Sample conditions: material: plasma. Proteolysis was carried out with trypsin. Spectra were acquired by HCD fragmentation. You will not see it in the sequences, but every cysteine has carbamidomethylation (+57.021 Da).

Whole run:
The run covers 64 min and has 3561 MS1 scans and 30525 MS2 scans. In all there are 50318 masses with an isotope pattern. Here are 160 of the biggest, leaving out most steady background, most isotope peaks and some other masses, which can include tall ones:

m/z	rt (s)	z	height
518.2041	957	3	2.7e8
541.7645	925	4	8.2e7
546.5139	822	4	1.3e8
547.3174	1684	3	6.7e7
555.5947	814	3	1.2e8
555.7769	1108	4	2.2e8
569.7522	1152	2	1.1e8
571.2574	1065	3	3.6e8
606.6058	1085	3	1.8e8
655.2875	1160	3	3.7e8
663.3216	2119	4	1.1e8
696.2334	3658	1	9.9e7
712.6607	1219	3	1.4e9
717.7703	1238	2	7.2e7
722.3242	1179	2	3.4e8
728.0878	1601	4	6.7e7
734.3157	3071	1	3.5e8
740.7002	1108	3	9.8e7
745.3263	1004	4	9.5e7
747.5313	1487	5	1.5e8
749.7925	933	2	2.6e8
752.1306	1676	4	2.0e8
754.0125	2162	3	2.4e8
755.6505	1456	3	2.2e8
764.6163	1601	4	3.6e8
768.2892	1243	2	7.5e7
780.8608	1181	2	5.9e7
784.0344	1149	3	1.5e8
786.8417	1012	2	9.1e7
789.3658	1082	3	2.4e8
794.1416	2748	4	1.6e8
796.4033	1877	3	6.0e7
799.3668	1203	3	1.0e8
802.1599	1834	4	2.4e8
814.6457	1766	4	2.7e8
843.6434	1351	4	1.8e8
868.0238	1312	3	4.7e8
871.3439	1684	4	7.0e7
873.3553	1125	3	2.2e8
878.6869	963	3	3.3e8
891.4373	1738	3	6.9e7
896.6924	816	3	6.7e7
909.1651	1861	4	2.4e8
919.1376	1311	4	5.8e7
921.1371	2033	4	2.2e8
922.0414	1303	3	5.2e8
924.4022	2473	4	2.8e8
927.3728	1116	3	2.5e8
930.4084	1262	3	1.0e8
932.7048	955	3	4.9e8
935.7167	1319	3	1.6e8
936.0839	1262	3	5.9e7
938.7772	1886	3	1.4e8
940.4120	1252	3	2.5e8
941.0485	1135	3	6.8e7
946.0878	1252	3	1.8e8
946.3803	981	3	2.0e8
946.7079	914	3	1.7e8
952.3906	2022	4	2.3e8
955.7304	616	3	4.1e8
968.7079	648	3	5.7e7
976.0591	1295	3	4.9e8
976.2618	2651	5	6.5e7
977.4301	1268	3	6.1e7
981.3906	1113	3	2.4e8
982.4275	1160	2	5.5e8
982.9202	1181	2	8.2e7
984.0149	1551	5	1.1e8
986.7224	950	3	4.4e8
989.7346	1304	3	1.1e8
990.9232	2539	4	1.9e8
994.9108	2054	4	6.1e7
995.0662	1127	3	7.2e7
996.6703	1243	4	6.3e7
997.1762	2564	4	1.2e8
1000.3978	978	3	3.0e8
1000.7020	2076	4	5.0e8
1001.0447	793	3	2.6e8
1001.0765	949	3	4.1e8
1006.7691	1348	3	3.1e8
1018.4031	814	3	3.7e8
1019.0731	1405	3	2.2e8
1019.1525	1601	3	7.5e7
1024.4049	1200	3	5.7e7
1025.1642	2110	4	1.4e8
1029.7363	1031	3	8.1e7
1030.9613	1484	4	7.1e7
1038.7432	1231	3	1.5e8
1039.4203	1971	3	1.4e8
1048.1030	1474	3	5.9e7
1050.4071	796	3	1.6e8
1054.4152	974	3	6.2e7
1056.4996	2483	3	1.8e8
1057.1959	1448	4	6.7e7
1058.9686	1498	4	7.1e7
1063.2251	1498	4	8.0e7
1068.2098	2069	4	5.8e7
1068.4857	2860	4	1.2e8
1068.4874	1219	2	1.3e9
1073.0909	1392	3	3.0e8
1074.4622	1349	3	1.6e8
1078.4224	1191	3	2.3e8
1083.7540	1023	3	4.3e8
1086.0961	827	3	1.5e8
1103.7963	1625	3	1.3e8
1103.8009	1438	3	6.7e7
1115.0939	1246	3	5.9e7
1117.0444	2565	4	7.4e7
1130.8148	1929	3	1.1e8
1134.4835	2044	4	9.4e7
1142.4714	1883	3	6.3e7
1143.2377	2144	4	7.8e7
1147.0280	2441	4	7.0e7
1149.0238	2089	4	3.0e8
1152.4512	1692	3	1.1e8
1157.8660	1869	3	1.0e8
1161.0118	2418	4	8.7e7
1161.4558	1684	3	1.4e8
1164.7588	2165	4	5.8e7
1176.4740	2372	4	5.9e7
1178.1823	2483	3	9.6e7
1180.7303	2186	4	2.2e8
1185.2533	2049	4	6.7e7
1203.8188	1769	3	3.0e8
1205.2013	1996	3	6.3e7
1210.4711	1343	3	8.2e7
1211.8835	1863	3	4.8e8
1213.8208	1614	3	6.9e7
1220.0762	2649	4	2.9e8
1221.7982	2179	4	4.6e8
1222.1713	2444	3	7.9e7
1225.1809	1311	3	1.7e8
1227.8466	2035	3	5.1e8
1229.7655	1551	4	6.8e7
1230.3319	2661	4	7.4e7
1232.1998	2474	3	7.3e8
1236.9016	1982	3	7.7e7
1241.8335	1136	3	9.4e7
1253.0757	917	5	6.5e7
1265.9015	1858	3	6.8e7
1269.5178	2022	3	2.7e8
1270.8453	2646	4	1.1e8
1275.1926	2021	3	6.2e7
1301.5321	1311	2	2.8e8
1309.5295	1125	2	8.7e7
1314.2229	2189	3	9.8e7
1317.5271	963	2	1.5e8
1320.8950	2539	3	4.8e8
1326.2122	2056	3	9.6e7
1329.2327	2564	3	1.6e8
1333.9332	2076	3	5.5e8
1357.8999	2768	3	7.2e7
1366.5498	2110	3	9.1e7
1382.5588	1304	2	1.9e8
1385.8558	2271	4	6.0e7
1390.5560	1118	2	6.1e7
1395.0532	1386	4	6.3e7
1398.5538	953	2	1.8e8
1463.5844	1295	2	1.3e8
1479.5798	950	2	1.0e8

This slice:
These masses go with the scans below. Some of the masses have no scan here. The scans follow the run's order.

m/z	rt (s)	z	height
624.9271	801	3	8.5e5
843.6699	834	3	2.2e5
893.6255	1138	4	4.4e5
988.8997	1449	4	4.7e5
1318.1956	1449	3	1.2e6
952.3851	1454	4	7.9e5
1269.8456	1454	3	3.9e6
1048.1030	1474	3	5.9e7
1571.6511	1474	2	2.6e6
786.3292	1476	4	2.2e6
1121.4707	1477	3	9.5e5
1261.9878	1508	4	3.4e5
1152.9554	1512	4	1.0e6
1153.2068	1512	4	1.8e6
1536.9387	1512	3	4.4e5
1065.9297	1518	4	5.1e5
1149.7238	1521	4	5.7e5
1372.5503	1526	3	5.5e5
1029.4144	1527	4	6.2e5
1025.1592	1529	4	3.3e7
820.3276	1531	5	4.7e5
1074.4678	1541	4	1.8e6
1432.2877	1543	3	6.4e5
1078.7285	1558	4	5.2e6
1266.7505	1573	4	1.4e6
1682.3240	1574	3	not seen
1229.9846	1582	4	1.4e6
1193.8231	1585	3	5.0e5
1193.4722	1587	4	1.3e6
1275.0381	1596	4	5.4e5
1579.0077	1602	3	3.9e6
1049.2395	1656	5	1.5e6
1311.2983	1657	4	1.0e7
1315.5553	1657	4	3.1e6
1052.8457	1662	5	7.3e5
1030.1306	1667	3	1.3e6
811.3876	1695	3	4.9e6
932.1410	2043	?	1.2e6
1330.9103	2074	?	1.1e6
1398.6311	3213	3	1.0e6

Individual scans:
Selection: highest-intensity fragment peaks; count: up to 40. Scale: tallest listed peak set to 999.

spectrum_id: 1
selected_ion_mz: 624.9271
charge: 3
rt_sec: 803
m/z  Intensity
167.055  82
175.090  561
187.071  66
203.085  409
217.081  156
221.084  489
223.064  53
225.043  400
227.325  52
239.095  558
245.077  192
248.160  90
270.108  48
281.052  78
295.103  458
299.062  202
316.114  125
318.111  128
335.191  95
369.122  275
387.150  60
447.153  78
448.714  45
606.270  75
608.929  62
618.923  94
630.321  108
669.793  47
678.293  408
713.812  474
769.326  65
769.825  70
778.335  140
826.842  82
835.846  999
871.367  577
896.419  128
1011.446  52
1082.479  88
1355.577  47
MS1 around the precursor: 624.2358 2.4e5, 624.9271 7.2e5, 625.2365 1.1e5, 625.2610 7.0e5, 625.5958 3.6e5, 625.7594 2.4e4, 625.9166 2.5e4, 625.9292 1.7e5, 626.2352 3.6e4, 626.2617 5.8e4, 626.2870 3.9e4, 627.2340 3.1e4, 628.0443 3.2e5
Plausible peptides: {"MADEAGSEADHEGTHSTK": "99%"}
Ion assignments: y(2) = 248.160; y(3) = 335.191; y(6) = 630.321; y(8) = 896.419; y(8)²⁺ = 448.714; y(9) = 1011.446; y(10) = 1082.479; y(11)²⁺ = 606.270; y(13) = 1355.577; y(13)²⁺ = 678.293; y(14)²⁺ = 713.812; y(15)²⁺ = 778.335; y(16)²⁺ = 835.846; y(17)²⁺ = 871.367; b(2) = 203.085; b(3) = 318.111; b(4) = 447.153; y(15)-H2O²⁺ = 769.326; y(15)-NH3²⁺ = 769.825; y(16)-H2O²⁺ = 826.842; a(2) = 175.090; prec-H2O³⁺ = 618.923; AD internal = 187.071; SE internal = 217.081; DE internal = 245.077; ADE internal = 316.114; ADEA internal = 387.150

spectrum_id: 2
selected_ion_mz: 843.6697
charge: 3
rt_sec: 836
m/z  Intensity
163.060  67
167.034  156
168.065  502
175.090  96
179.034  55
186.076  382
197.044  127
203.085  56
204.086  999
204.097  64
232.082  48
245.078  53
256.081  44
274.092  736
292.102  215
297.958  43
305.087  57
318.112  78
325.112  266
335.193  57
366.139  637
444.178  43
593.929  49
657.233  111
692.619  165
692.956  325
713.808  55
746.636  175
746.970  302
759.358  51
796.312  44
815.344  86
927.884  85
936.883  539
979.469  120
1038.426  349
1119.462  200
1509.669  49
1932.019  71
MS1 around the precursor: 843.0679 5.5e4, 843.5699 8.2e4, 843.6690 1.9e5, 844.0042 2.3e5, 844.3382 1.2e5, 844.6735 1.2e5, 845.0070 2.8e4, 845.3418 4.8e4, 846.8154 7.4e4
Plausible peptides: no peptide assigned

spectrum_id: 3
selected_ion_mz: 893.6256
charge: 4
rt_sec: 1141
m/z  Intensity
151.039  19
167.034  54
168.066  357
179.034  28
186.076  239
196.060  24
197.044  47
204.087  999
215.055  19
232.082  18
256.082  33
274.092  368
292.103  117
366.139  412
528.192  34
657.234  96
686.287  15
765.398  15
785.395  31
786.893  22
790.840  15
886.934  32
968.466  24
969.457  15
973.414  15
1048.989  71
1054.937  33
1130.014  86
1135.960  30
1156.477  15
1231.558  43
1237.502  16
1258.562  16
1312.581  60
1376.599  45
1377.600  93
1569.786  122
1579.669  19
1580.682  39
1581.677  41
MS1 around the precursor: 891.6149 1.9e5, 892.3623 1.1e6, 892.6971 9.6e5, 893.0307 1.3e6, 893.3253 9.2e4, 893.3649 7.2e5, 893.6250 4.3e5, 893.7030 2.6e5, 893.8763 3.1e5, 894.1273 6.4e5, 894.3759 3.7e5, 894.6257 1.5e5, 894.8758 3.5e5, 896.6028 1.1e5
Plausible peptides: no reliable match

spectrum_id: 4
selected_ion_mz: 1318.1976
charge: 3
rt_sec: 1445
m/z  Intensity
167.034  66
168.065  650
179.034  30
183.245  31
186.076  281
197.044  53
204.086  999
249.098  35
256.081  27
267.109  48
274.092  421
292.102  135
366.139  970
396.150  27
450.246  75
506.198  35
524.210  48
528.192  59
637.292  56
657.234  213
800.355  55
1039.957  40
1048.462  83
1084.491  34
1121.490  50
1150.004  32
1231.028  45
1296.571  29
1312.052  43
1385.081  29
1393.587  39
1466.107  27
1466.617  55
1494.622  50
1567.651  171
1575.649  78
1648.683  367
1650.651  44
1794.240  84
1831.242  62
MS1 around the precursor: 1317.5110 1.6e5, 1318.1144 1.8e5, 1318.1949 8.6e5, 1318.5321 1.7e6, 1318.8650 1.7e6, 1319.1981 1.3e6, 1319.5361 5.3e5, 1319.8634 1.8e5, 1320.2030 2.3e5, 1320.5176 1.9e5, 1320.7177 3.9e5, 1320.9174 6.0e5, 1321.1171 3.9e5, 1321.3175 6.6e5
Plausible peptides: {"EHEGAIYPDN[+2059.7349]TTDFQR": "90%"}
Ion assignments: y(3) = 450.246; b(2) = 267.109; b(3) = 396.150; b(5) = 524.210; b(6) = 637.292; b(7) = 800.355; b(2)-H2O = 249.098; b(5)-H2O = 506.198; ox HexNAc-2H2O = 168.065; ox HexNAc-H2O = 186.076; ox HexNAc = 204.086; ox NeuAc-H2O = 274.092; ox NeuAc = 292.102; ox HexHexNAc = 366.139; ox Hex2HexNAc = 528.192; ox HexHexNAcNeuAc = 657.234; Y1²⁺ = 1048.462; Y1+Fuc²⁺ = 1121.490; Y2²⁺ = 1150.004; Y3²⁺ = 1231.028; Y4²⁺ = 1312.052

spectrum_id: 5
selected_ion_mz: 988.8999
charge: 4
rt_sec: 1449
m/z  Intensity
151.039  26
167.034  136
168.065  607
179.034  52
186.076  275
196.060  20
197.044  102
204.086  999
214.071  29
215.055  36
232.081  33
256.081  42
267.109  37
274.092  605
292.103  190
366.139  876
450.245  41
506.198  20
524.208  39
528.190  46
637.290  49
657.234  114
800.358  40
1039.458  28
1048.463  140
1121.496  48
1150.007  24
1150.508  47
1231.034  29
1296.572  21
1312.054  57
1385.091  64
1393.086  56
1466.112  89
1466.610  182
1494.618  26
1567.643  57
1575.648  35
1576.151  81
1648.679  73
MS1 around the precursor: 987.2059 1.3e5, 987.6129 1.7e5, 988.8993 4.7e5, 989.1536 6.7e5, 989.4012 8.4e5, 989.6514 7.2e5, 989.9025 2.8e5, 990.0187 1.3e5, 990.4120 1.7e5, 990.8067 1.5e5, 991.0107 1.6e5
Plausible peptides: {"EHEGAIYPDN[+2059.7349]TTDFQR": "90%"}
Ion assignments: y(3) = 450.245; b(2) = 267.109; b(5) = 524.208; b(6) = 637.290; b(7) = 800.358; b(5)-H2O = 506.198; ox HexNAc-2H2O = 168.065; ox HexNAc-H2O = 186.076; ox HexNAc = 204.086; ox NeuAc-H2O = 274.092; ox NeuAc = 292.103; ox HexHexNAc = 366.139; ox Hex2HexNAc = 528.190; ox HexHexNAcNeuAc = 657.234; Y1²⁺ = 1048.463; Y1+Fuc²⁺ = 1121.496; Y2²⁺ = 1150.007; Y3²⁺ = 1231.034; Y4²⁺ = 1312.054; Y5²⁺ = 1393.086; Y2²⁺ iso1 = 1150.508

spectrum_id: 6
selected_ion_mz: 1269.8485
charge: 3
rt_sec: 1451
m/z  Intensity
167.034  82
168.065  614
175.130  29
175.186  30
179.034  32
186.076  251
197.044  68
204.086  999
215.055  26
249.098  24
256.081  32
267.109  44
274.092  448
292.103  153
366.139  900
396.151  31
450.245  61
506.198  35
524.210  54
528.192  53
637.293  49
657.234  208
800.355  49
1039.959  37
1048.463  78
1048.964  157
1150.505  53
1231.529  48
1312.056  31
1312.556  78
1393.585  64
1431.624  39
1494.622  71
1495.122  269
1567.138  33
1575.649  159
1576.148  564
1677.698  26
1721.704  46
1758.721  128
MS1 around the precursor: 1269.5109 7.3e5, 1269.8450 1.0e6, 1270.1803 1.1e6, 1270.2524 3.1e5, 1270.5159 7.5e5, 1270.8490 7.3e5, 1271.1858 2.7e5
Plausible peptides: {"EHEGAIYPDN[+1913.6770]TTDFQR picked at isotope +1": "90%"}
Ion assignments: y(3) = 450.245; b(2) = 267.109; b(3) = 396.151; b(5) = 524.210; b(6) = 637.293; b(7) = 800.355; b(2)-H2O = 249.098; b(5)-H2O = 506.198; ox HexNAc-2H2O = 168.065; ox HexNAc-H2O = 186.076; ox HexNAc = 204.086; ox NeuAc-H2O = 274.092; ox NeuAc = 292.103; ox HexHexNAc = 366.139; ox Hex2HexNAc = 528.192; ox HexHexNAcNeuAc = 657.234; Y1²⁺ = 1048.463; Y4²⁺ = 1312.056; Y1²⁺ iso1 = 1048.964; Y4²⁺ iso1 = 1312.556

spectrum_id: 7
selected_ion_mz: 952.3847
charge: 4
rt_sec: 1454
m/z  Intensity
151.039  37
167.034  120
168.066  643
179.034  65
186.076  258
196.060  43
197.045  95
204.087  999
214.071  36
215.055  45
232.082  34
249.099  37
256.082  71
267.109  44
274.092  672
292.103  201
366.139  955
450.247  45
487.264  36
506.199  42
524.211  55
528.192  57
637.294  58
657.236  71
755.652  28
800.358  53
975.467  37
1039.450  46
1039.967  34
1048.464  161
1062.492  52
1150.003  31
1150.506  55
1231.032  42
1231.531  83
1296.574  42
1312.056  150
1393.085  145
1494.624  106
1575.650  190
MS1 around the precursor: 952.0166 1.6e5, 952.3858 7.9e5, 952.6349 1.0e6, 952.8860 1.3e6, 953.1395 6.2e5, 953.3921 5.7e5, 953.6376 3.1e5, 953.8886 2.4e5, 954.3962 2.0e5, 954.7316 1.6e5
Plausible peptides: {"EHEGAIYPDN[+1913.6770]TTDFQR": "90%"}
Ion assignments: y(3) = 450.247; b(2) = 267.109; b(5) = 524.211; b(6) = 637.294; b(7) = 800.358; b(2)-H2O = 249.099; b(5)-H2O = 506.199; ox HexNAc-2H2O = 168.066; ox HexNAc-H2O = 186.076; ox HexNAc = 204.087; ox NeuAc-H2O = 274.092; ox NeuAc = 292.103; ox HexHexNAc = 366.139; ox Hex2HexNAc = 528.192; ox HexHexNAcNeuAc = 657.236; Y1²⁺ = 1048.464; Y2²⁺ = 1150.003; Y3²⁺ = 1231.032; Y4²⁺ = 1312.056; Y5²⁺ = 1393.085; Y2²⁺ iso1 = 1150.506; Y3²⁺ iso1 = 1231.531

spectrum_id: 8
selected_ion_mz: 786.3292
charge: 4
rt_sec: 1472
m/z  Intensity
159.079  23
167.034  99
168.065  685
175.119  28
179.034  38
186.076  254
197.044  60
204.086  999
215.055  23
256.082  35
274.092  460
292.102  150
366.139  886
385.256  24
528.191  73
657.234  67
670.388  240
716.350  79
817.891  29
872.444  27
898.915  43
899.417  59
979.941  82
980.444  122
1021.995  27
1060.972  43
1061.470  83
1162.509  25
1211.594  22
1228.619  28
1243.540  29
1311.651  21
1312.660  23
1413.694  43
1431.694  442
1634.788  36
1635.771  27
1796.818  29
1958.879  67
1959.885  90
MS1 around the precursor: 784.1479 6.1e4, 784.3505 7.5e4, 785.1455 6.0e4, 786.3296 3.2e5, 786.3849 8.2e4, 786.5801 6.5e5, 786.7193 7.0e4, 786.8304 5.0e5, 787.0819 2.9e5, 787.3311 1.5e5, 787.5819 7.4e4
Plausible peptides: {"EN[+1913.6770]ISDPTSPLR": "90%"}
Ion assignments: y(1) = 175.119; y(3) = 385.256; y(6) = 670.388; y(8) = 872.444; ox HexNAc-2H2O = 168.065; ox HexNAc-H2O = 186.076; ox HexNAc = 204.086; ox NeuAc-H2O = 274.092; ox NeuAc = 292.102; ox HexHexNAc = 366.139; ox Hex2HexNAc = 528.191; ox HexHexNAcNeuAc = 657.234; Y1²⁺ = 716.350; Y2²⁺ = 817.891; Y3²⁺ = 898.915; Y4²⁺ = 979.941; Y5²⁺ = 1060.972; Y0 = 1228.619; Y1 = 1431.694; Y2 = 1634.788; Y3 = 1796.818; Y4 = 1958.879; Y3²⁺ iso1 = 899.417; Y4²⁺ iso1 = 980.444; Y5²⁺ iso1 = 1061.470; Y4 iso1 = 1959.885

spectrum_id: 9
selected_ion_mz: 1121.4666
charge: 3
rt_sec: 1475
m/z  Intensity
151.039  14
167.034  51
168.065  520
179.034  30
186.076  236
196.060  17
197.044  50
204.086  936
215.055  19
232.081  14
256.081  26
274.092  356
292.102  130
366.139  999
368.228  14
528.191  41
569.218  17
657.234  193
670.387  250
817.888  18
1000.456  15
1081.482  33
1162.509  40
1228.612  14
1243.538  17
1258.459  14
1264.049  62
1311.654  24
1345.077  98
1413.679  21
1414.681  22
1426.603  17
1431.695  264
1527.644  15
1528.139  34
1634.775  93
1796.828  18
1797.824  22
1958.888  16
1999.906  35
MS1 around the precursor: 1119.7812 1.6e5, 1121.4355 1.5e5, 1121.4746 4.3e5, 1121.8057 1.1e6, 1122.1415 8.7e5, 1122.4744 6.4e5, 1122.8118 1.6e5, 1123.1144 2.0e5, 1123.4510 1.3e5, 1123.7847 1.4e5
Plausible peptides: no peptide assigned

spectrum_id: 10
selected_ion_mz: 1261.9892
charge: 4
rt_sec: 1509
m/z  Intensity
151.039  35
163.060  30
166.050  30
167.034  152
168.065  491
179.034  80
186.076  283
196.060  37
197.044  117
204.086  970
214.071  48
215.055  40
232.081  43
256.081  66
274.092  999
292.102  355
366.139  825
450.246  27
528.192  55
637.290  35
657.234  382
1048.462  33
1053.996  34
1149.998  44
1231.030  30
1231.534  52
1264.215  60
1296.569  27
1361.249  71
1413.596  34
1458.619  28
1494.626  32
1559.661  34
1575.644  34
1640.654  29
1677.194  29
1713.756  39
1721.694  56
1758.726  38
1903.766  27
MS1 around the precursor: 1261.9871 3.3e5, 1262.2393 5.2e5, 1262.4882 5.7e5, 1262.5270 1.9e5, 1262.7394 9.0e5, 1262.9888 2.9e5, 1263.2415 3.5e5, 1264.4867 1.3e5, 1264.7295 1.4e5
Plausible peptides: unknown

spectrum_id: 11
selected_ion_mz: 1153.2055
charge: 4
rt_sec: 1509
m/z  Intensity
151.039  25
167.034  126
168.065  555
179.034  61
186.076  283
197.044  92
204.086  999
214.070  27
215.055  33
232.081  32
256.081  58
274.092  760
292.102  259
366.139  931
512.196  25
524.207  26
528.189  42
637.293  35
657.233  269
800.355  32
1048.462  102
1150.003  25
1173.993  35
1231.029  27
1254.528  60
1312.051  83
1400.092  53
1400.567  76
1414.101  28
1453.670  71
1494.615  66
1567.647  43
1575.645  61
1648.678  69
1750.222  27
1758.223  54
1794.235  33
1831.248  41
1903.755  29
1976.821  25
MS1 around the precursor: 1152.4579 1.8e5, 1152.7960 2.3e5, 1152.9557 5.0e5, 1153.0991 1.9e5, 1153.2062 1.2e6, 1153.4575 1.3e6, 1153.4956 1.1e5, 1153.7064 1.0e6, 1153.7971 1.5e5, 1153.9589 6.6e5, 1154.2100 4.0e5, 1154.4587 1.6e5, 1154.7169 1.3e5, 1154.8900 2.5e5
Plausible peptides: {"EHEGAIYPDN[+2715.9626]TTDFQR picked at isotope +1": "90%"}
Ion assignments: b(5) = 524.207; b(6) = 637.293; b(7) = 800.355; ox HexNAc-2H2O = 168.065; ox HexNAc-H2O = 186.076; ox HexNAc = 204.086; ox NeuAc-H2O = 274.092; ox NeuAc = 292.102; ox HexHexNAc = 366.139; ox HexHexNAcFuc = 512.196; ox Hex2HexNAc = 528.189; ox HexHexNAcNeuAc = 657.233; Y1²⁺ = 1048.462; Y2²⁺ = 1150.003; Y3²⁺ = 1231.029; Y4²⁺ = 1312.051

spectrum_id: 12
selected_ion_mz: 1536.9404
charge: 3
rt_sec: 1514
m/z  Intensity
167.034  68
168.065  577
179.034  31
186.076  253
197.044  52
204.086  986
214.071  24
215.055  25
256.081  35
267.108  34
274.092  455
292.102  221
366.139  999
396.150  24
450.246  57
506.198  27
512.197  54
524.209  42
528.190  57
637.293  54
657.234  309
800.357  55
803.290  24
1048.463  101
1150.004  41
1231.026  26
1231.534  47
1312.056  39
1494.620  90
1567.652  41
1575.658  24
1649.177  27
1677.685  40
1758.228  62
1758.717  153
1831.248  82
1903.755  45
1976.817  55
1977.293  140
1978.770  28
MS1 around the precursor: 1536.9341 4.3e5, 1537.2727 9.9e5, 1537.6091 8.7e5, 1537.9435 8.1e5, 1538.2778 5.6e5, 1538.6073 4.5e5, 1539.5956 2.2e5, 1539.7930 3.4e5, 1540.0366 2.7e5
Plausible peptides: {"EHEGAIYPDN[+2715.9626]TTDFQR": "90%"}
Ion assignments: y(3) = 450.246; b(2) = 267.108; b(3) = 396.150; b(5) = 524.209; b(6) = 637.293; b(7) = 800.357; b(5)-H2O = 506.198; ox HexNAc-2H2O = 168.065; ox HexNAc-H2O = 186.076; ox HexNAc = 204.086; ox NeuAc-H2O = 274.092; ox NeuAc = 292.102; ox HexHexNAc = 366.139; ox HexHexNAcFuc = 512.197; ox Hex2HexNAc = 528.190; ox HexHexNAcNeuAc = 657.234; Y1²⁺ = 1048.463; Y2²⁺ = 1150.004; Y3²⁺ = 1231.026; Y4²⁺ = 1312.056; Y3²⁺ iso1 = 1231.534

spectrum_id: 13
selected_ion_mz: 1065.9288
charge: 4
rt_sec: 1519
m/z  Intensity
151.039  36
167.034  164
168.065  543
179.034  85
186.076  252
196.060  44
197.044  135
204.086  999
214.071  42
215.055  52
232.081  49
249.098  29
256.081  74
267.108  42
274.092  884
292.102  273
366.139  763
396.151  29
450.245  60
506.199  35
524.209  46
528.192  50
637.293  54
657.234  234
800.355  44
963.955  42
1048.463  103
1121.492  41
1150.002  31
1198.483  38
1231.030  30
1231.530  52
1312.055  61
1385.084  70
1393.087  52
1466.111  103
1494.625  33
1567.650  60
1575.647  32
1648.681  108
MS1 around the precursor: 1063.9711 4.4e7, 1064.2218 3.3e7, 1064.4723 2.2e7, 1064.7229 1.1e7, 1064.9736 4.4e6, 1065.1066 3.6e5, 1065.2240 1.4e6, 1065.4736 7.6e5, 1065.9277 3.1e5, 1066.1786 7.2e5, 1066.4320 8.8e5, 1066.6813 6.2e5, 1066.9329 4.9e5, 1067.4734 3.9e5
Plausible peptides: {"EHEGAIYPDNTTDFQR plus an N-glycan near 2368 Da; its composition is open": "90%"}
Ion assignments: y(3) = 450.245; b(2) = 267.108; b(3) = 396.151; b(5) = 524.209; b(6) = 637.293; b(7) = 800.355; b(2)-H2O = 249.098; b(5)-H2O = 506.199; ox HexNAc-2H2O = 168.065; ox HexNAc-H2O = 186.076; ox HexNAc = 204.086; ox NeuAc-H2O = 274.092; ox NeuAc = 292.102; ox HexHexNAc = 366.139; ox Hex2HexNAc = 528.192; ox HexHexNAcNeuAc = 657.234; Y1²⁺ = 1048.463; Y1+Fuc²⁺ = 1121.492; Y2²⁺ = 1150.002; Y3²⁺ = 1231.030; Y4²⁺ = 1312.055; Y5²⁺ = 1393.087; Y3²⁺ iso1 = 1231.530

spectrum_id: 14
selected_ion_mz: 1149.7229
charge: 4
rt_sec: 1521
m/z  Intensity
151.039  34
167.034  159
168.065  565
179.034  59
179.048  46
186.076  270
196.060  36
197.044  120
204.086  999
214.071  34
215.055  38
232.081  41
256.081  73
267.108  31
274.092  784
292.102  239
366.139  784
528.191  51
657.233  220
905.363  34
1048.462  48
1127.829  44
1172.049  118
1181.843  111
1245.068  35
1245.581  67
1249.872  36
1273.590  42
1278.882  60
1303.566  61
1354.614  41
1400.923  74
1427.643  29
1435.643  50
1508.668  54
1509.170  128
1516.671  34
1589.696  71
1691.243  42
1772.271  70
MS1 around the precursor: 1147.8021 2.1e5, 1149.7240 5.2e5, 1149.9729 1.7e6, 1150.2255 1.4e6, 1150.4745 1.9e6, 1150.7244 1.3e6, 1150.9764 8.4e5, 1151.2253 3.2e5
Plausible peptides: unidentified

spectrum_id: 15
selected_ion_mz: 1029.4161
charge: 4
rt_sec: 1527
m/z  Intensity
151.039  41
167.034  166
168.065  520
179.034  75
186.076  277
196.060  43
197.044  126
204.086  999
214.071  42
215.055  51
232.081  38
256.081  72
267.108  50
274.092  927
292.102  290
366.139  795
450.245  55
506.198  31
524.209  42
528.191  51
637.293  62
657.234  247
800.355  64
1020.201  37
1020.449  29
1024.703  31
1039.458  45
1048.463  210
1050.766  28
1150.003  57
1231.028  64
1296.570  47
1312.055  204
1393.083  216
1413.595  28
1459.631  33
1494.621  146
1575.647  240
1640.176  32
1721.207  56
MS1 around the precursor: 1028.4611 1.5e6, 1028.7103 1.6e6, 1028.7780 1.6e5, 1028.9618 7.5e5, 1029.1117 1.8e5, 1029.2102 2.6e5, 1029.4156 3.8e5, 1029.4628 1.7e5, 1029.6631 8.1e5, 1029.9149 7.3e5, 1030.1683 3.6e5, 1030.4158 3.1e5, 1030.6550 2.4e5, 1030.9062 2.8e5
Plausible peptides: {"EHEGAIYPDNTTDFQR carrying about 2222 Da of N-glycan of unsettled composition": "90%"}
Ion assignments: y(3) = 450.245; b(2) = 267.108; b(5) = 524.209; b(6) = 637.293; b(7) = 800.355; b(5)-H2O = 506.198; ox HexNAc-2H2O = 168.065; ox HexNAc-H2O = 186.076; ox HexNAc = 204.086; ox NeuAc-H2O = 274.092; ox NeuAc = 292.102; ox HexHexNAc = 366.139; ox Hex2HexNAc = 528.191; ox HexHexNAcNeuAc = 657.234; Y1²⁺ = 1048.463; Y2²⁺ = 1150.003; Y3²⁺ = 1231.028; Y4²⁺ = 1312.055; Y5²⁺ = 1393.083

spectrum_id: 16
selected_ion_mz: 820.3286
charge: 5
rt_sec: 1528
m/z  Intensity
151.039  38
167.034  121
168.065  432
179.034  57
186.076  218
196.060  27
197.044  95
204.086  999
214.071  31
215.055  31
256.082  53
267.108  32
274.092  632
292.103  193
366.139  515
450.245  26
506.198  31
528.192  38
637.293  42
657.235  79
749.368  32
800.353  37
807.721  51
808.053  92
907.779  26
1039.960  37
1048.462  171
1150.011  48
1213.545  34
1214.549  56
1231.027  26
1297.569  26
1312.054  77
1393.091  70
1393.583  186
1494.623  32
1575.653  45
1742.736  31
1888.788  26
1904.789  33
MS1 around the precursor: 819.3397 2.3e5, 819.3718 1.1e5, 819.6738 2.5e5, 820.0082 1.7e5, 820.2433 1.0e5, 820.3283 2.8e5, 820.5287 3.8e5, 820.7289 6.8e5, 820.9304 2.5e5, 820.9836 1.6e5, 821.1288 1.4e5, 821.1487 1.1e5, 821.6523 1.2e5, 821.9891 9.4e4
Plausible peptides: {"EHEGAIYPDN[+2204.7724]TTDFQR": "90%"}
Ion assignments: y(3) = 450.245; b(2) = 267.108; b(6) = 637.293; b(7) = 800.353; y(6)-H2O = 749.368; b(5)-H2O = 506.198; ox HexNAc-2H2O = 168.065; ox HexNAc-H2O = 186.076; ox HexNAc = 204.086; ox NeuAc-H2O = 274.092; ox NeuAc = 292.103; ox HexHexNAc = 366.139; ox Hex2HexNAc = 528.192; ox HexHexNAcNeuAc = 657.235; Y1²⁺ = 1048.462; Y2²⁺ = 1150.011; Y3²⁺ = 1231.027; Y4²⁺ = 1312.054; Y5²⁺ = 1393.091; Y5²⁺ iso1 = 1393.583

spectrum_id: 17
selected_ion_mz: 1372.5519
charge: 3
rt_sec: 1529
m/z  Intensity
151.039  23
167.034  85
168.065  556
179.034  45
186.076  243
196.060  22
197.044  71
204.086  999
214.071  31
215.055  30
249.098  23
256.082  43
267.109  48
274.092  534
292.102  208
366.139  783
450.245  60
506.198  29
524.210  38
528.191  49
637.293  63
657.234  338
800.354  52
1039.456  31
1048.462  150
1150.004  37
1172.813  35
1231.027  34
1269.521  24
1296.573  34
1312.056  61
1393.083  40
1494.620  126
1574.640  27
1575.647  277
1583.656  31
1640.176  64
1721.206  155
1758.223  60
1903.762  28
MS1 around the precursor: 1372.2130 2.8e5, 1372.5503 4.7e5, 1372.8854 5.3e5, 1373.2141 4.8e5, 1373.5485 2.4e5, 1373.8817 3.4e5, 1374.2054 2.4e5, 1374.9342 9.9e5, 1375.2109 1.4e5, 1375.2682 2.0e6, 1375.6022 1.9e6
Plausible peptides: {"EHEGAIYPDNTTDFQR plus an N-glycan near 2223 Da; its composition is open": "90%"}
Ion assignments: y(3) = 450.245; b(2) = 267.109; b(5) = 524.210; b(6) = 637.293; b(7) = 800.354; b(2)-H2O = 249.098; b(5)-H2O = 506.198; ox HexNAc-2H2O = 168.065; ox HexNAc-H2O = 186.076; ox HexNAc = 204.086; ox HexHexNAc = 366.139; ox Hex2HexNAc = 528.191; Y1²⁺ = 1048.462; Y2²⁺ = 1150.004; Y3²⁺ = 1231.027; Y4²⁺ = 1312.056; Y5²⁺ = 1393.083

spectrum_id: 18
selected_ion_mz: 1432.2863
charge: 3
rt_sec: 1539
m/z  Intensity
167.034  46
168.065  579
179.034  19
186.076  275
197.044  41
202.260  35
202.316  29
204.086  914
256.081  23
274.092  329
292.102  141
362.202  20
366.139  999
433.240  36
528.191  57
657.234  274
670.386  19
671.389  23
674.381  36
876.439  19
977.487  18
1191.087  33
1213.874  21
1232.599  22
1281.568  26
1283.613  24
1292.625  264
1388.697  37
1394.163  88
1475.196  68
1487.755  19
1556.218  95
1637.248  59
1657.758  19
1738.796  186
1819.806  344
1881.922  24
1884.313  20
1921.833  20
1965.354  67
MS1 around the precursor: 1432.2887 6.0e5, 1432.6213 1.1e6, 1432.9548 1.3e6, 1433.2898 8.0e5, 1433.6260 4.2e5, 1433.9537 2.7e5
Plausible peptides: {"NN[+1913.6770]ATVHEQVGGPSLTSDLQAQSK": "90%"}
Ion assignments: y(3) = 362.202; y(4) = 433.240; y(6) = 674.381; y(8) = 876.439; y(9) = 977.487; y(14) = 1388.697; y(15) = 1487.755; y(18) = 1881.922; ox HexNAc-2H2O = 168.065; ox HexNAc-H2O = 186.076; ox HexNAc = 204.086; ox NeuAc-H2O = 274.092; ox NeuAc = 292.102; ox HexHexNAc = 366.139; ox Hex2HexNAc = 528.191; ox HexHexNAcNeuAc = 657.234; Y0²⁺ = 1191.087; Y1²⁺ = 1292.625; Y2²⁺ = 1394.163; Y3²⁺ = 1475.196; Y4²⁺ = 1556.218; Y5²⁺ = 1637.248

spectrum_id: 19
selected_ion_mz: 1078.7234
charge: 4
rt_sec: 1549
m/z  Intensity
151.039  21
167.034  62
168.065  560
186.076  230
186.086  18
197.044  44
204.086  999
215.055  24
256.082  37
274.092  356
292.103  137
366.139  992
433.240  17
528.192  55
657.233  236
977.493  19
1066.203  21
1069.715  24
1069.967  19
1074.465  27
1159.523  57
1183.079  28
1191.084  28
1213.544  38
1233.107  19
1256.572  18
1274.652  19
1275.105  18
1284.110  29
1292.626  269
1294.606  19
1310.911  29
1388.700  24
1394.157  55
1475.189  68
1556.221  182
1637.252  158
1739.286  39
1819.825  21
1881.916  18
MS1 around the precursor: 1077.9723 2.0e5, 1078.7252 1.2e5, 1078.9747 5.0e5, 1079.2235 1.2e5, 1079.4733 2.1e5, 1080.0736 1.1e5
Plausible peptides: {"NNATVHEQVGGPSLTSDLQAQSK, glycosylated (about 1931 Da of glycan, composition uncertain)": "90%"}
Ion assignments: y(4) = 433.240; y(9) = 977.493; y(12) = 1274.652; y(14) = 1388.700; y(18) = 1881.916; ox HexNAc-2H2O = 168.065; ox HexNAc-H2O = 186.076; ox HexNAc = 204.086; ox HexHexNAc = 366.139; ox Hex2HexNAc = 528.192; Y0²⁺ = 1191.084; Y1²⁺ = 1292.626; Y2²⁺ = 1394.157; Y3²⁺ = 1475.189; Y4²⁺ = 1556.221; Y5²⁺ = 1637.252; NA internal = 186.086

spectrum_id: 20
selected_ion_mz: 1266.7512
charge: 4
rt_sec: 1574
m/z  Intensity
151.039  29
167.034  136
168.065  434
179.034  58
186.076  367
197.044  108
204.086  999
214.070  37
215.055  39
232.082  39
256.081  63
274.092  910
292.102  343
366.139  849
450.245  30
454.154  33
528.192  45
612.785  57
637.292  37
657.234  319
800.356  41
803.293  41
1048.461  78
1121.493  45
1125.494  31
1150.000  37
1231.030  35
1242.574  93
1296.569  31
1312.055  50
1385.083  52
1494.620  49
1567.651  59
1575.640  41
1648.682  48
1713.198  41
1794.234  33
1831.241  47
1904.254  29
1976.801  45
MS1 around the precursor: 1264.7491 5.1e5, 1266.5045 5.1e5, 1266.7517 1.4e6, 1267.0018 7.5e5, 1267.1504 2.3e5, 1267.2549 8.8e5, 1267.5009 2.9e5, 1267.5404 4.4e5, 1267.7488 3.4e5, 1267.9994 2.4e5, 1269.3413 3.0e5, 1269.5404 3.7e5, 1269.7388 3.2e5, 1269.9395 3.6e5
Plausible peptides: {"EHEGAIYPDN[+3169.1108]TTDFQR picked at isotope +2": "90%"}
Ion assignments: y(3) = 450.245; b(6) = 637.292; b(7) = 800.356; ox HexNAc-2H2O = 168.065; ox HexNAc-H2O = 186.076; ox HexNAc = 204.086; ox NeuAc-H2O = 274.092; ox NeuAc = 292.102; ox HexHexNAc = 366.139; ox Hex2HexNAc = 528.192; ox HexHexNAcNeuAc = 657.234; Y1²⁺ = 1048.461; Y1+Fuc²⁺ = 1121.493; Y2²⁺ = 1150.000; Y3²⁺ = 1231.030; Y4²⁺ = 1312.055

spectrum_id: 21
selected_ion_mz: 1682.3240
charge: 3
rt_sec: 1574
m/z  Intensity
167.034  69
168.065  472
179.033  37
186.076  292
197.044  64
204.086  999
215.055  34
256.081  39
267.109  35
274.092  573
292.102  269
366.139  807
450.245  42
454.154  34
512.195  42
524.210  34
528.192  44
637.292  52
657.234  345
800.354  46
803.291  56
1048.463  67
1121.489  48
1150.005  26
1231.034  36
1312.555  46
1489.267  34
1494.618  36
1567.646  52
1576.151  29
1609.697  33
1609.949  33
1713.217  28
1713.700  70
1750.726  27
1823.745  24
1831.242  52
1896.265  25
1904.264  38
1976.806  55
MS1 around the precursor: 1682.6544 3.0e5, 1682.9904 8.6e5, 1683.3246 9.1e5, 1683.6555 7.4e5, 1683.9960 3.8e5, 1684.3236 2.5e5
Plausible peptides: {"EHEGAIYPDNTTDFQR carrying about 3152 Da of N-glycan of unsettled composition": "90%"}
Ion assignments: y(3) = 450.245; b(2) = 267.109; b(5) = 524.210; b(6) = 637.292; b(7) = 800.354; y(14)-NH3 = 1609.697; ox HexNAc-2H2O = 168.065; ox HexNAc-H2O = 186.076; ox HexNAc = 204.086; ox NeuAc-H2O = 274.092; ox NeuAc = 292.102; ox HexHexNAc = 366.139; ox Hex2HexNAc = 528.192; ox HexHexNAcNeuAc = 657.234; Y1²⁺ = 1048.463; Y2²⁺ = 1150.005; Y3²⁺ = 1231.034

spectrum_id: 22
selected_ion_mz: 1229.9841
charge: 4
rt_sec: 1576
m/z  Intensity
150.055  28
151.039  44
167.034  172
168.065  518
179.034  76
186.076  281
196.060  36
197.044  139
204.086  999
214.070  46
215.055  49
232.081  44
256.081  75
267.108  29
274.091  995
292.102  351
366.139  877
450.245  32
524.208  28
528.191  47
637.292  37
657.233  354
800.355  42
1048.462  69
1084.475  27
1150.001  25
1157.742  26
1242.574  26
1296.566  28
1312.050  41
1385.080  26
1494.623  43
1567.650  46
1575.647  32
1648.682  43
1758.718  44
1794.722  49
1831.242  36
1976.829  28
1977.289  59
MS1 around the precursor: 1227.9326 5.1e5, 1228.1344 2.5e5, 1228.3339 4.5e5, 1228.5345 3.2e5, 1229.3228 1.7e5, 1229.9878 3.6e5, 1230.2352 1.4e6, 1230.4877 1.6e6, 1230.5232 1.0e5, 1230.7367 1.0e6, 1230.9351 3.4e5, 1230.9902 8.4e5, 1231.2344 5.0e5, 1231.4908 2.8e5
Plausible peptides: {"EHEGAIYPDNTTDFQR plus an N-glycan near 3024 Da; its composition is open": "90%"}
Ion assignments: y(3) = 450.245; b(2) = 267.108; b(5) = 524.208; b(6) = 637.292; b(7) = 800.355; ox HexNAc-2H2O = 168.065; ox HexNAc-H2O = 186.076; ox HexNAc = 204.086; ox NeuAc-H2O = 274.091; ox NeuAc = 292.102; ox HexHexNAc = 366.139; ox Hex2HexNAc = 528.191; ox HexHexNAcNeuAc = 657.233; Y1²⁺ = 1048.462; Y2²⁺ = 1150.001; Y4²⁺ = 1312.050

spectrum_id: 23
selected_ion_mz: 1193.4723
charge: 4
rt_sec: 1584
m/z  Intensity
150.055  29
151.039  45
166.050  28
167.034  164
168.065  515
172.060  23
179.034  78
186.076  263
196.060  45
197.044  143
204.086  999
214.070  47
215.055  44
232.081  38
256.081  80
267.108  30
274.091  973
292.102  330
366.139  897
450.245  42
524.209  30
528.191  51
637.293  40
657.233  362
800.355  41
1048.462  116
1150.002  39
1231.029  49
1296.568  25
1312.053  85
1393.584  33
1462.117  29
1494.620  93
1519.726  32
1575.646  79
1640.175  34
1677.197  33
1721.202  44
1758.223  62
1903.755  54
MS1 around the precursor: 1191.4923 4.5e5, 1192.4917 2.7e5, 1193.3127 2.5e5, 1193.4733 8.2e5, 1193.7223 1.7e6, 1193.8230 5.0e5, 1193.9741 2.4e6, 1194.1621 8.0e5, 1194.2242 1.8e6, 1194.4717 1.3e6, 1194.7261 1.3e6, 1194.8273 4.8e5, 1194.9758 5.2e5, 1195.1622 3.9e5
Plausible peptides: {"EHEGAIYPDNTTDFQR plus an N-glycan near 2878 Da; its composition is open": "90%"}
Ion assignments: y(3) = 450.245; b(2) = 267.108; b(5) = 524.209; b(6) = 637.293; b(7) = 800.355; ox HexNAc-2H2O = 168.065; ox HexNAc-H2O = 186.076; ox HexNAc = 204.086; ox NeuAc-H2O = 274.091; ox NeuAc = 292.102; ox HexHexNAc = 366.139; ox Hex2HexNAc = 528.191; ox HexHexNAcNeuAc = 657.233; Y1²⁺ = 1048.462; Y2²⁺ = 1150.002; Y3²⁺ = 1231.029; Y4²⁺ = 1312.053

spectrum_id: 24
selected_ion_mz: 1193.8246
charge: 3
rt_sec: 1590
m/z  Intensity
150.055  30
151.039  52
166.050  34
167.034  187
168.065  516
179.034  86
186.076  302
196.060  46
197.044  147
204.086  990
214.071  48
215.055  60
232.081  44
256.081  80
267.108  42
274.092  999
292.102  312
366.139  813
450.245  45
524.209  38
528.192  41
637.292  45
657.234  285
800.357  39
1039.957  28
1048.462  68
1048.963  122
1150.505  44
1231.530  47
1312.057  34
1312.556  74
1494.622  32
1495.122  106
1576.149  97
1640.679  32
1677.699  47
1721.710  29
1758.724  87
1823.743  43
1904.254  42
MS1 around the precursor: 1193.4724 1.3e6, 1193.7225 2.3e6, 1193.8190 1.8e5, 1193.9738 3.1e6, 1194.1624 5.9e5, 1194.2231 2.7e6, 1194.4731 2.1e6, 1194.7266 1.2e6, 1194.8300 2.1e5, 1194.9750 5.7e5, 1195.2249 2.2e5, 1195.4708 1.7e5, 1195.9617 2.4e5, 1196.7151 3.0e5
Plausible peptides: {"EHEGAIYPDNTTDFQR with an N-glycan of about 1687 Da, composition not settled": "90%"}
Ion assignments: y(3) = 450.245; b(2) = 267.108; b(5) = 524.209; b(6) = 637.292; b(7) = 800.357; ox HexNAc-2H2O = 168.065; ox HexNAc-H2O = 186.076; ox HexNAc = 204.086; ox HexHexNAc = 366.139; ox Hex2HexNAc = 528.192; Y1²⁺ = 1048.462; Y4²⁺ = 1312.057; Y1²⁺ iso1 = 1048.963; Y4²⁺ iso1 = 1312.556

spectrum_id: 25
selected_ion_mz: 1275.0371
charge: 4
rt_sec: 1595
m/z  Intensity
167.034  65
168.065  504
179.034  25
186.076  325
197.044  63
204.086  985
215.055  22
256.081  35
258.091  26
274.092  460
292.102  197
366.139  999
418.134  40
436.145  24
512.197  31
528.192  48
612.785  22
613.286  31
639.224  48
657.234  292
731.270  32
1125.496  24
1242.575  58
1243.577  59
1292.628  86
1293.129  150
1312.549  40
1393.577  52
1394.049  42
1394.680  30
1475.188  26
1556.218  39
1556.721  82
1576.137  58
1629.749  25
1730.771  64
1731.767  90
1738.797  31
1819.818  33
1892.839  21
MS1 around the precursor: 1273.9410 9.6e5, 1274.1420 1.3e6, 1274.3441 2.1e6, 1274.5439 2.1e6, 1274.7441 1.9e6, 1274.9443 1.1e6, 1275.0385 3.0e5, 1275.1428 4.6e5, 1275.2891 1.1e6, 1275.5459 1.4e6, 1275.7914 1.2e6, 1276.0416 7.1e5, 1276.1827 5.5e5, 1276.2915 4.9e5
Plausible peptides: no peptide assigned

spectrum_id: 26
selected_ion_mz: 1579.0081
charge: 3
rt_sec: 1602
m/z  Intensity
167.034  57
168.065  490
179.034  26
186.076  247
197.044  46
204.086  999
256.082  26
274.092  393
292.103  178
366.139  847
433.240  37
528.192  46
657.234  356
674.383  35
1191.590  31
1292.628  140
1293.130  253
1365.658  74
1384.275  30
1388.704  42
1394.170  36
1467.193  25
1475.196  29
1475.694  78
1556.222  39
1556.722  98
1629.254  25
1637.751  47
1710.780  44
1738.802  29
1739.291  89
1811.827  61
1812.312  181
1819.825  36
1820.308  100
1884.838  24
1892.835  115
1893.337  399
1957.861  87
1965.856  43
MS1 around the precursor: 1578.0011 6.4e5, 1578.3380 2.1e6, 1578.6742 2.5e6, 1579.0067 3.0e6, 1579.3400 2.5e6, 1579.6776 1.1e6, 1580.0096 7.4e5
Plausible peptides: not identified

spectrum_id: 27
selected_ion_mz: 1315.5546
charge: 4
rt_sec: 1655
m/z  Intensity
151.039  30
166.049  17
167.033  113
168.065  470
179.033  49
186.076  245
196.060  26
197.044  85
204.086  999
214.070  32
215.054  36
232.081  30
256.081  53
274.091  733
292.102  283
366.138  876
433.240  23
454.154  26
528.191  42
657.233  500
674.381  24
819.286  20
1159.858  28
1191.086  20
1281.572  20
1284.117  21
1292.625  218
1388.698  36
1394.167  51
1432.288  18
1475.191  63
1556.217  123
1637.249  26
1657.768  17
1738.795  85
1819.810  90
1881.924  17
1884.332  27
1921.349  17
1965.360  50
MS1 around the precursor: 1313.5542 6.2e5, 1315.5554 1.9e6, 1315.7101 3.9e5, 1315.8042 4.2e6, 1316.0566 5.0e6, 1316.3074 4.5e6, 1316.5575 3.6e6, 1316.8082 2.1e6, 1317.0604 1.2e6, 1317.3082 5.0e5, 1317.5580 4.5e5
Plausible peptides: no peptide assigned

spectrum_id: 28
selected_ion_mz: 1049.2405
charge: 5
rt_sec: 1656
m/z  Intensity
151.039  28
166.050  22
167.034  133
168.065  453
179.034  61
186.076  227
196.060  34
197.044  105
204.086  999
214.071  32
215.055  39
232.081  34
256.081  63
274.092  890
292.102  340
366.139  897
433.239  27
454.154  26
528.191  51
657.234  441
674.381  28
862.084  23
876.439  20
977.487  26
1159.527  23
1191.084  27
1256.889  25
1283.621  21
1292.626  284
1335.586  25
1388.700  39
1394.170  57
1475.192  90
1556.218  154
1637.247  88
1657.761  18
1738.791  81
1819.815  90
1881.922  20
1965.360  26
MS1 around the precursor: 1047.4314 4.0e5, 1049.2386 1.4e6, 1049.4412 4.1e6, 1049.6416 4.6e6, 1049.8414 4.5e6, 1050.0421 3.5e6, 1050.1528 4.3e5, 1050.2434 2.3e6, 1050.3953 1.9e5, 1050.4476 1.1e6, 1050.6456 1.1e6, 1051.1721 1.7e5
Plausible peptides: {"NN[+2861.0001]ATVHEQVGGPSLTSDLQAQSK": "90%"}
Ion assignments: y(4) = 433.239; y(6) = 674.381; y(8) = 876.439; y(9) = 977.487; y(14) = 1388.700; y(18) = 1881.922; ox HexNAc-2H2O = 168.065; ox HexNAc-H2O = 186.076; ox HexNAc = 204.086; ox NeuAc-H2O = 274.092; ox NeuAc = 292.102; ox HexHexNAc = 366.139; ox Hex2HexNAc = 528.191; ox HexHexNAcNeuAc = 657.234; Y1³⁺ = 862.084; Y0²⁺ = 1191.084; Y1²⁺ = 1292.626; Y2²⁺ = 1394.170; Y3²⁺ = 1475.192; Y4²⁺ = 1556.218; Y5²⁺ = 1637.247

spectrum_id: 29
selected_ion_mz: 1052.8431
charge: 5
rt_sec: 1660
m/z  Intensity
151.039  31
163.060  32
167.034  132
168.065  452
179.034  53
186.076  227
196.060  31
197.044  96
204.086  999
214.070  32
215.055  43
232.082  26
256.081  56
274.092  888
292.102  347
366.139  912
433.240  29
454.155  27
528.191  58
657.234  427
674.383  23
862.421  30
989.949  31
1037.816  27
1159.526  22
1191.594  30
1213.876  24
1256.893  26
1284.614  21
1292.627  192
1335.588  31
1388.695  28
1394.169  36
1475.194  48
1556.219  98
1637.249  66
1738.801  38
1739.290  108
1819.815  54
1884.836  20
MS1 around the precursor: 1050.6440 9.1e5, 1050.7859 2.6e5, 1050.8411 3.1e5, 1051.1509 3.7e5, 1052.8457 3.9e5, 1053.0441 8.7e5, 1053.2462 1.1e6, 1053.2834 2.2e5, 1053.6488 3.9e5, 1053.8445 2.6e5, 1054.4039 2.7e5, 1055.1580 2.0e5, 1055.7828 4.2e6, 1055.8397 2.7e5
Plausible peptides: not identified

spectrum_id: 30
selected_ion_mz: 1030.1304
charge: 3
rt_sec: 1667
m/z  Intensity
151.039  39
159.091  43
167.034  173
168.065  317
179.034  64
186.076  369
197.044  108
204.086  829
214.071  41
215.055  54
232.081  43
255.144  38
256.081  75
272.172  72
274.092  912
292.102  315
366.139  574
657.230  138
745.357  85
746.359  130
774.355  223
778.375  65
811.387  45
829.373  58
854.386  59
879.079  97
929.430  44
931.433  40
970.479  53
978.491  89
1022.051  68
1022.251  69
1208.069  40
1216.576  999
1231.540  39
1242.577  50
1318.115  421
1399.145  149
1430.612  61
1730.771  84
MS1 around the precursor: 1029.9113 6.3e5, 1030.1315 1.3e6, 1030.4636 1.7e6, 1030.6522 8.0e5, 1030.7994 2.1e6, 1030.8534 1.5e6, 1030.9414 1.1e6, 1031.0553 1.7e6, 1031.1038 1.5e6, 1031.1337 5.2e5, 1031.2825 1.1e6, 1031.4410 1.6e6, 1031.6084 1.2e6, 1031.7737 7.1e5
Plausible peptides: no reliable match

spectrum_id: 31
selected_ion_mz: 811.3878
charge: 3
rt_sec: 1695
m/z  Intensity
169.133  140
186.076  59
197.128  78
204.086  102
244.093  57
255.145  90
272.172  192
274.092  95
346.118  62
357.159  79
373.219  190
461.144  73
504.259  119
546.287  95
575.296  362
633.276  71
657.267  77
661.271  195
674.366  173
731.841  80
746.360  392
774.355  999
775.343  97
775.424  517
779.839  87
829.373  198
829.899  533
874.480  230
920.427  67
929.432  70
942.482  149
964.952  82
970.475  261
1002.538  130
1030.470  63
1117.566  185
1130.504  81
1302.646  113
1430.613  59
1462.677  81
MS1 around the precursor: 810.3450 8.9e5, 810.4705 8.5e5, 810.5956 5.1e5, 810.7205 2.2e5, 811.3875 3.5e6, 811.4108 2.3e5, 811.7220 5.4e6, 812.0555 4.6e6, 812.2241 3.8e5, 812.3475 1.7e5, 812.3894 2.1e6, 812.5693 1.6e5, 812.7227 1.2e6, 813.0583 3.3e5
Plausible peptides: {"RQECSIPVCGQDQVTVAMTPR": "99%"}
Ion assignments: y(2) = 272.172; y(3) = 373.219; y(4) = 504.259; y(5) = 575.296; y(6) = 674.366; y(8) = 874.480; y(9) = 1002.538; y(10) = 1117.566; y(12) = 1302.646; y(13) = 1462.677; y(13)²⁺ = 731.841; y(15)²⁺ = 829.899; b(5) = 661.271; b(6) = 774.355; b(8) = 970.475; b(9) = 1130.504; b(12) = 1430.613; b(13)²⁺ = 779.839; b(14)²⁺ = 829.373; b(16)²⁺ = 929.432; b(17)²⁺ = 964.952; b(18)²⁺ = 1030.470; y(2)-NH3 = 255.145; b(16)-H2O²⁺ = 920.427; a(5) = 633.276; a(6) = 746.360; a(8) = 942.482; PV-CO internal = 169.133; PV internal = 197.128; QD internal = 244.093; CGQ internal = 346.118; PVC internal = 357.159; CGQD internal = 461.144; PVCGQD internal = 657.267

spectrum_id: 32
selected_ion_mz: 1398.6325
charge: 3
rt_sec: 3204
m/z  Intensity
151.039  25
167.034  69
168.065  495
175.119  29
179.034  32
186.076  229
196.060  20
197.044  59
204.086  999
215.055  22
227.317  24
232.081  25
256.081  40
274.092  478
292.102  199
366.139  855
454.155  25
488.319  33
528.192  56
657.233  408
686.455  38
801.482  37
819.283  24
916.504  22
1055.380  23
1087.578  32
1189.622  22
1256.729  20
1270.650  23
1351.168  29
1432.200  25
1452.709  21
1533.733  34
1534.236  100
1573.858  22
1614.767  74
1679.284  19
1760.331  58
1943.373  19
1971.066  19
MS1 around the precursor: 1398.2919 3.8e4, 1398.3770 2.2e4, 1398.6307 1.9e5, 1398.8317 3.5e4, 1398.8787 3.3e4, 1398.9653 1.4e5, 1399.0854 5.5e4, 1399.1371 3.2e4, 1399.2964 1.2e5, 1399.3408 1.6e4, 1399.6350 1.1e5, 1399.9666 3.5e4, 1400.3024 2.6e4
Plausible peptides: {"AVN[+2221.7878]ITSENLIDDVVSLIR picked at isotope +1": "90%"}
Ion assignments: y(1) = 175.119; y(4) = 488.319; y(6) = 686.455; y(7) = 801.482; y(8) = 916.504; y(11) = 1256.729; ox HexNAc-2H2O = 168.065; ox HexNAc-H2O = 186.076; ox HexNAc = 204.086; ox NeuAc-H2O = 274.092; ox NeuAc = 292.102; ox HexHexNAc = 366.139; ox Hex2HexNAc = 528.192; ox HexHexNAcNeuAc = 657.233; Y1²⁺ = 1087.578; Y4²⁺ = 1351.168; Y5²⁺ = 1432.200; Y0 = 1971.066

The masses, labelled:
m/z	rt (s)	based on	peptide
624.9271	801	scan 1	MADEAGSEADHEGTHSTK
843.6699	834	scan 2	unlabelled
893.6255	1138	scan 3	unlabelled
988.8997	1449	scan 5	EHEGAIYPDN[+2059.7349]TTDFQR
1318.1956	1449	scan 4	EHEGAIYPDN[+2059.7349]TTDFQR
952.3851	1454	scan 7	EHEGAIYPDN[+1913.6770]TTDFQR
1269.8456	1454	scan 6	EHEGAIYPDN[+1913.6770]TTDFQR picked at isotope +1
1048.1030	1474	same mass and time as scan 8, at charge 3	EN[+1913.6770]ISDPTSPLR
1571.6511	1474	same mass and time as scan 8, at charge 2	EN[+1913.6770]ISDPTSPLR
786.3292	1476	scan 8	EN[+1913.6770]ISDPTSPLR
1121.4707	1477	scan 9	unlabelled
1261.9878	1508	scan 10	unlabelled
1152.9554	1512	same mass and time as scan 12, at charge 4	EHEGAIYPDN[+2715.9626]TTDFQR
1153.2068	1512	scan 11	EHEGAIYPDN[+2715.9626]TTDFQR picked at isotope +1
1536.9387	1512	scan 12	EHEGAIYPDN[+2715.9626]TTDFQR
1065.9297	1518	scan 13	EHEGAIYPDNTTDFQR with an N-glycan of about 2368 Da, composition not settled
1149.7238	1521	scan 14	unlabelled
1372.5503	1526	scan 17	EHEGAIYPDNTTDFQR carrying about 2223 Da of N-glycan of unsettled composition
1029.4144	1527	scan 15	EHEGAIYPDNTTDFQR with an N-glycan of about 2222 Da, composition not settled
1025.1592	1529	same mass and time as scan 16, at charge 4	EHEGAIYPDN[+2204.7724]TTDFQR
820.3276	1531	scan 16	EHEGAIYPDN[+2204.7724]TTDFQR
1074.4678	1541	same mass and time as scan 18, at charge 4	NN[+1913.6770]ATVHEQVGGPSLTSDLQAQSK
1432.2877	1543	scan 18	NN[+1913.6770]ATVHEQVGGPSLTSDLQAQSK
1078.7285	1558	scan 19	NNATVHEQVGGPSLTSDLQAQSK carrying about 1931 Da of N-glycan of unsettled composition
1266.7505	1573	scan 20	EHEGAIYPDN[+3169.1108]TTDFQR picked at isotope +2
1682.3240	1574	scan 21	EHEGAIYPDNTTDFQR plus an N-glycan near 3152 Da; its composition is open
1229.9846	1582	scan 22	EHEGAIYPDNTTDFQR carrying about 3024 Da of N-glycan of unsettled composition
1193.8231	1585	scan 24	EHEGAIYPDNTTDFQR with an N-glycan of about 1687 Da, composition not settled
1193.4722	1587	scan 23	EHEGAIYPDNTTDFQR carrying about 2878 Da of N-glycan of unsettled composition
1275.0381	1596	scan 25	unlabelled
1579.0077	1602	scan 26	unlabelled
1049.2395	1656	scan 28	NN[+2861.0001]ATVHEQVGGPSLTSDLQAQSK
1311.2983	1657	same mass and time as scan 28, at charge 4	NN[+2861.0001]ATVHEQVGGPSLTSDLQAQSK
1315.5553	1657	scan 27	unlabelled
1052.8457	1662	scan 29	unlabelled
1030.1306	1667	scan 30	unlabelled
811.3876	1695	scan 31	RQECSIPVCGQDQVTVAMTPR
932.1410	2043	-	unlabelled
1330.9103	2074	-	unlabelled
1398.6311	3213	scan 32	AVN[+2221.7878]ITSENLIDDVVSLIR picked at isotope +1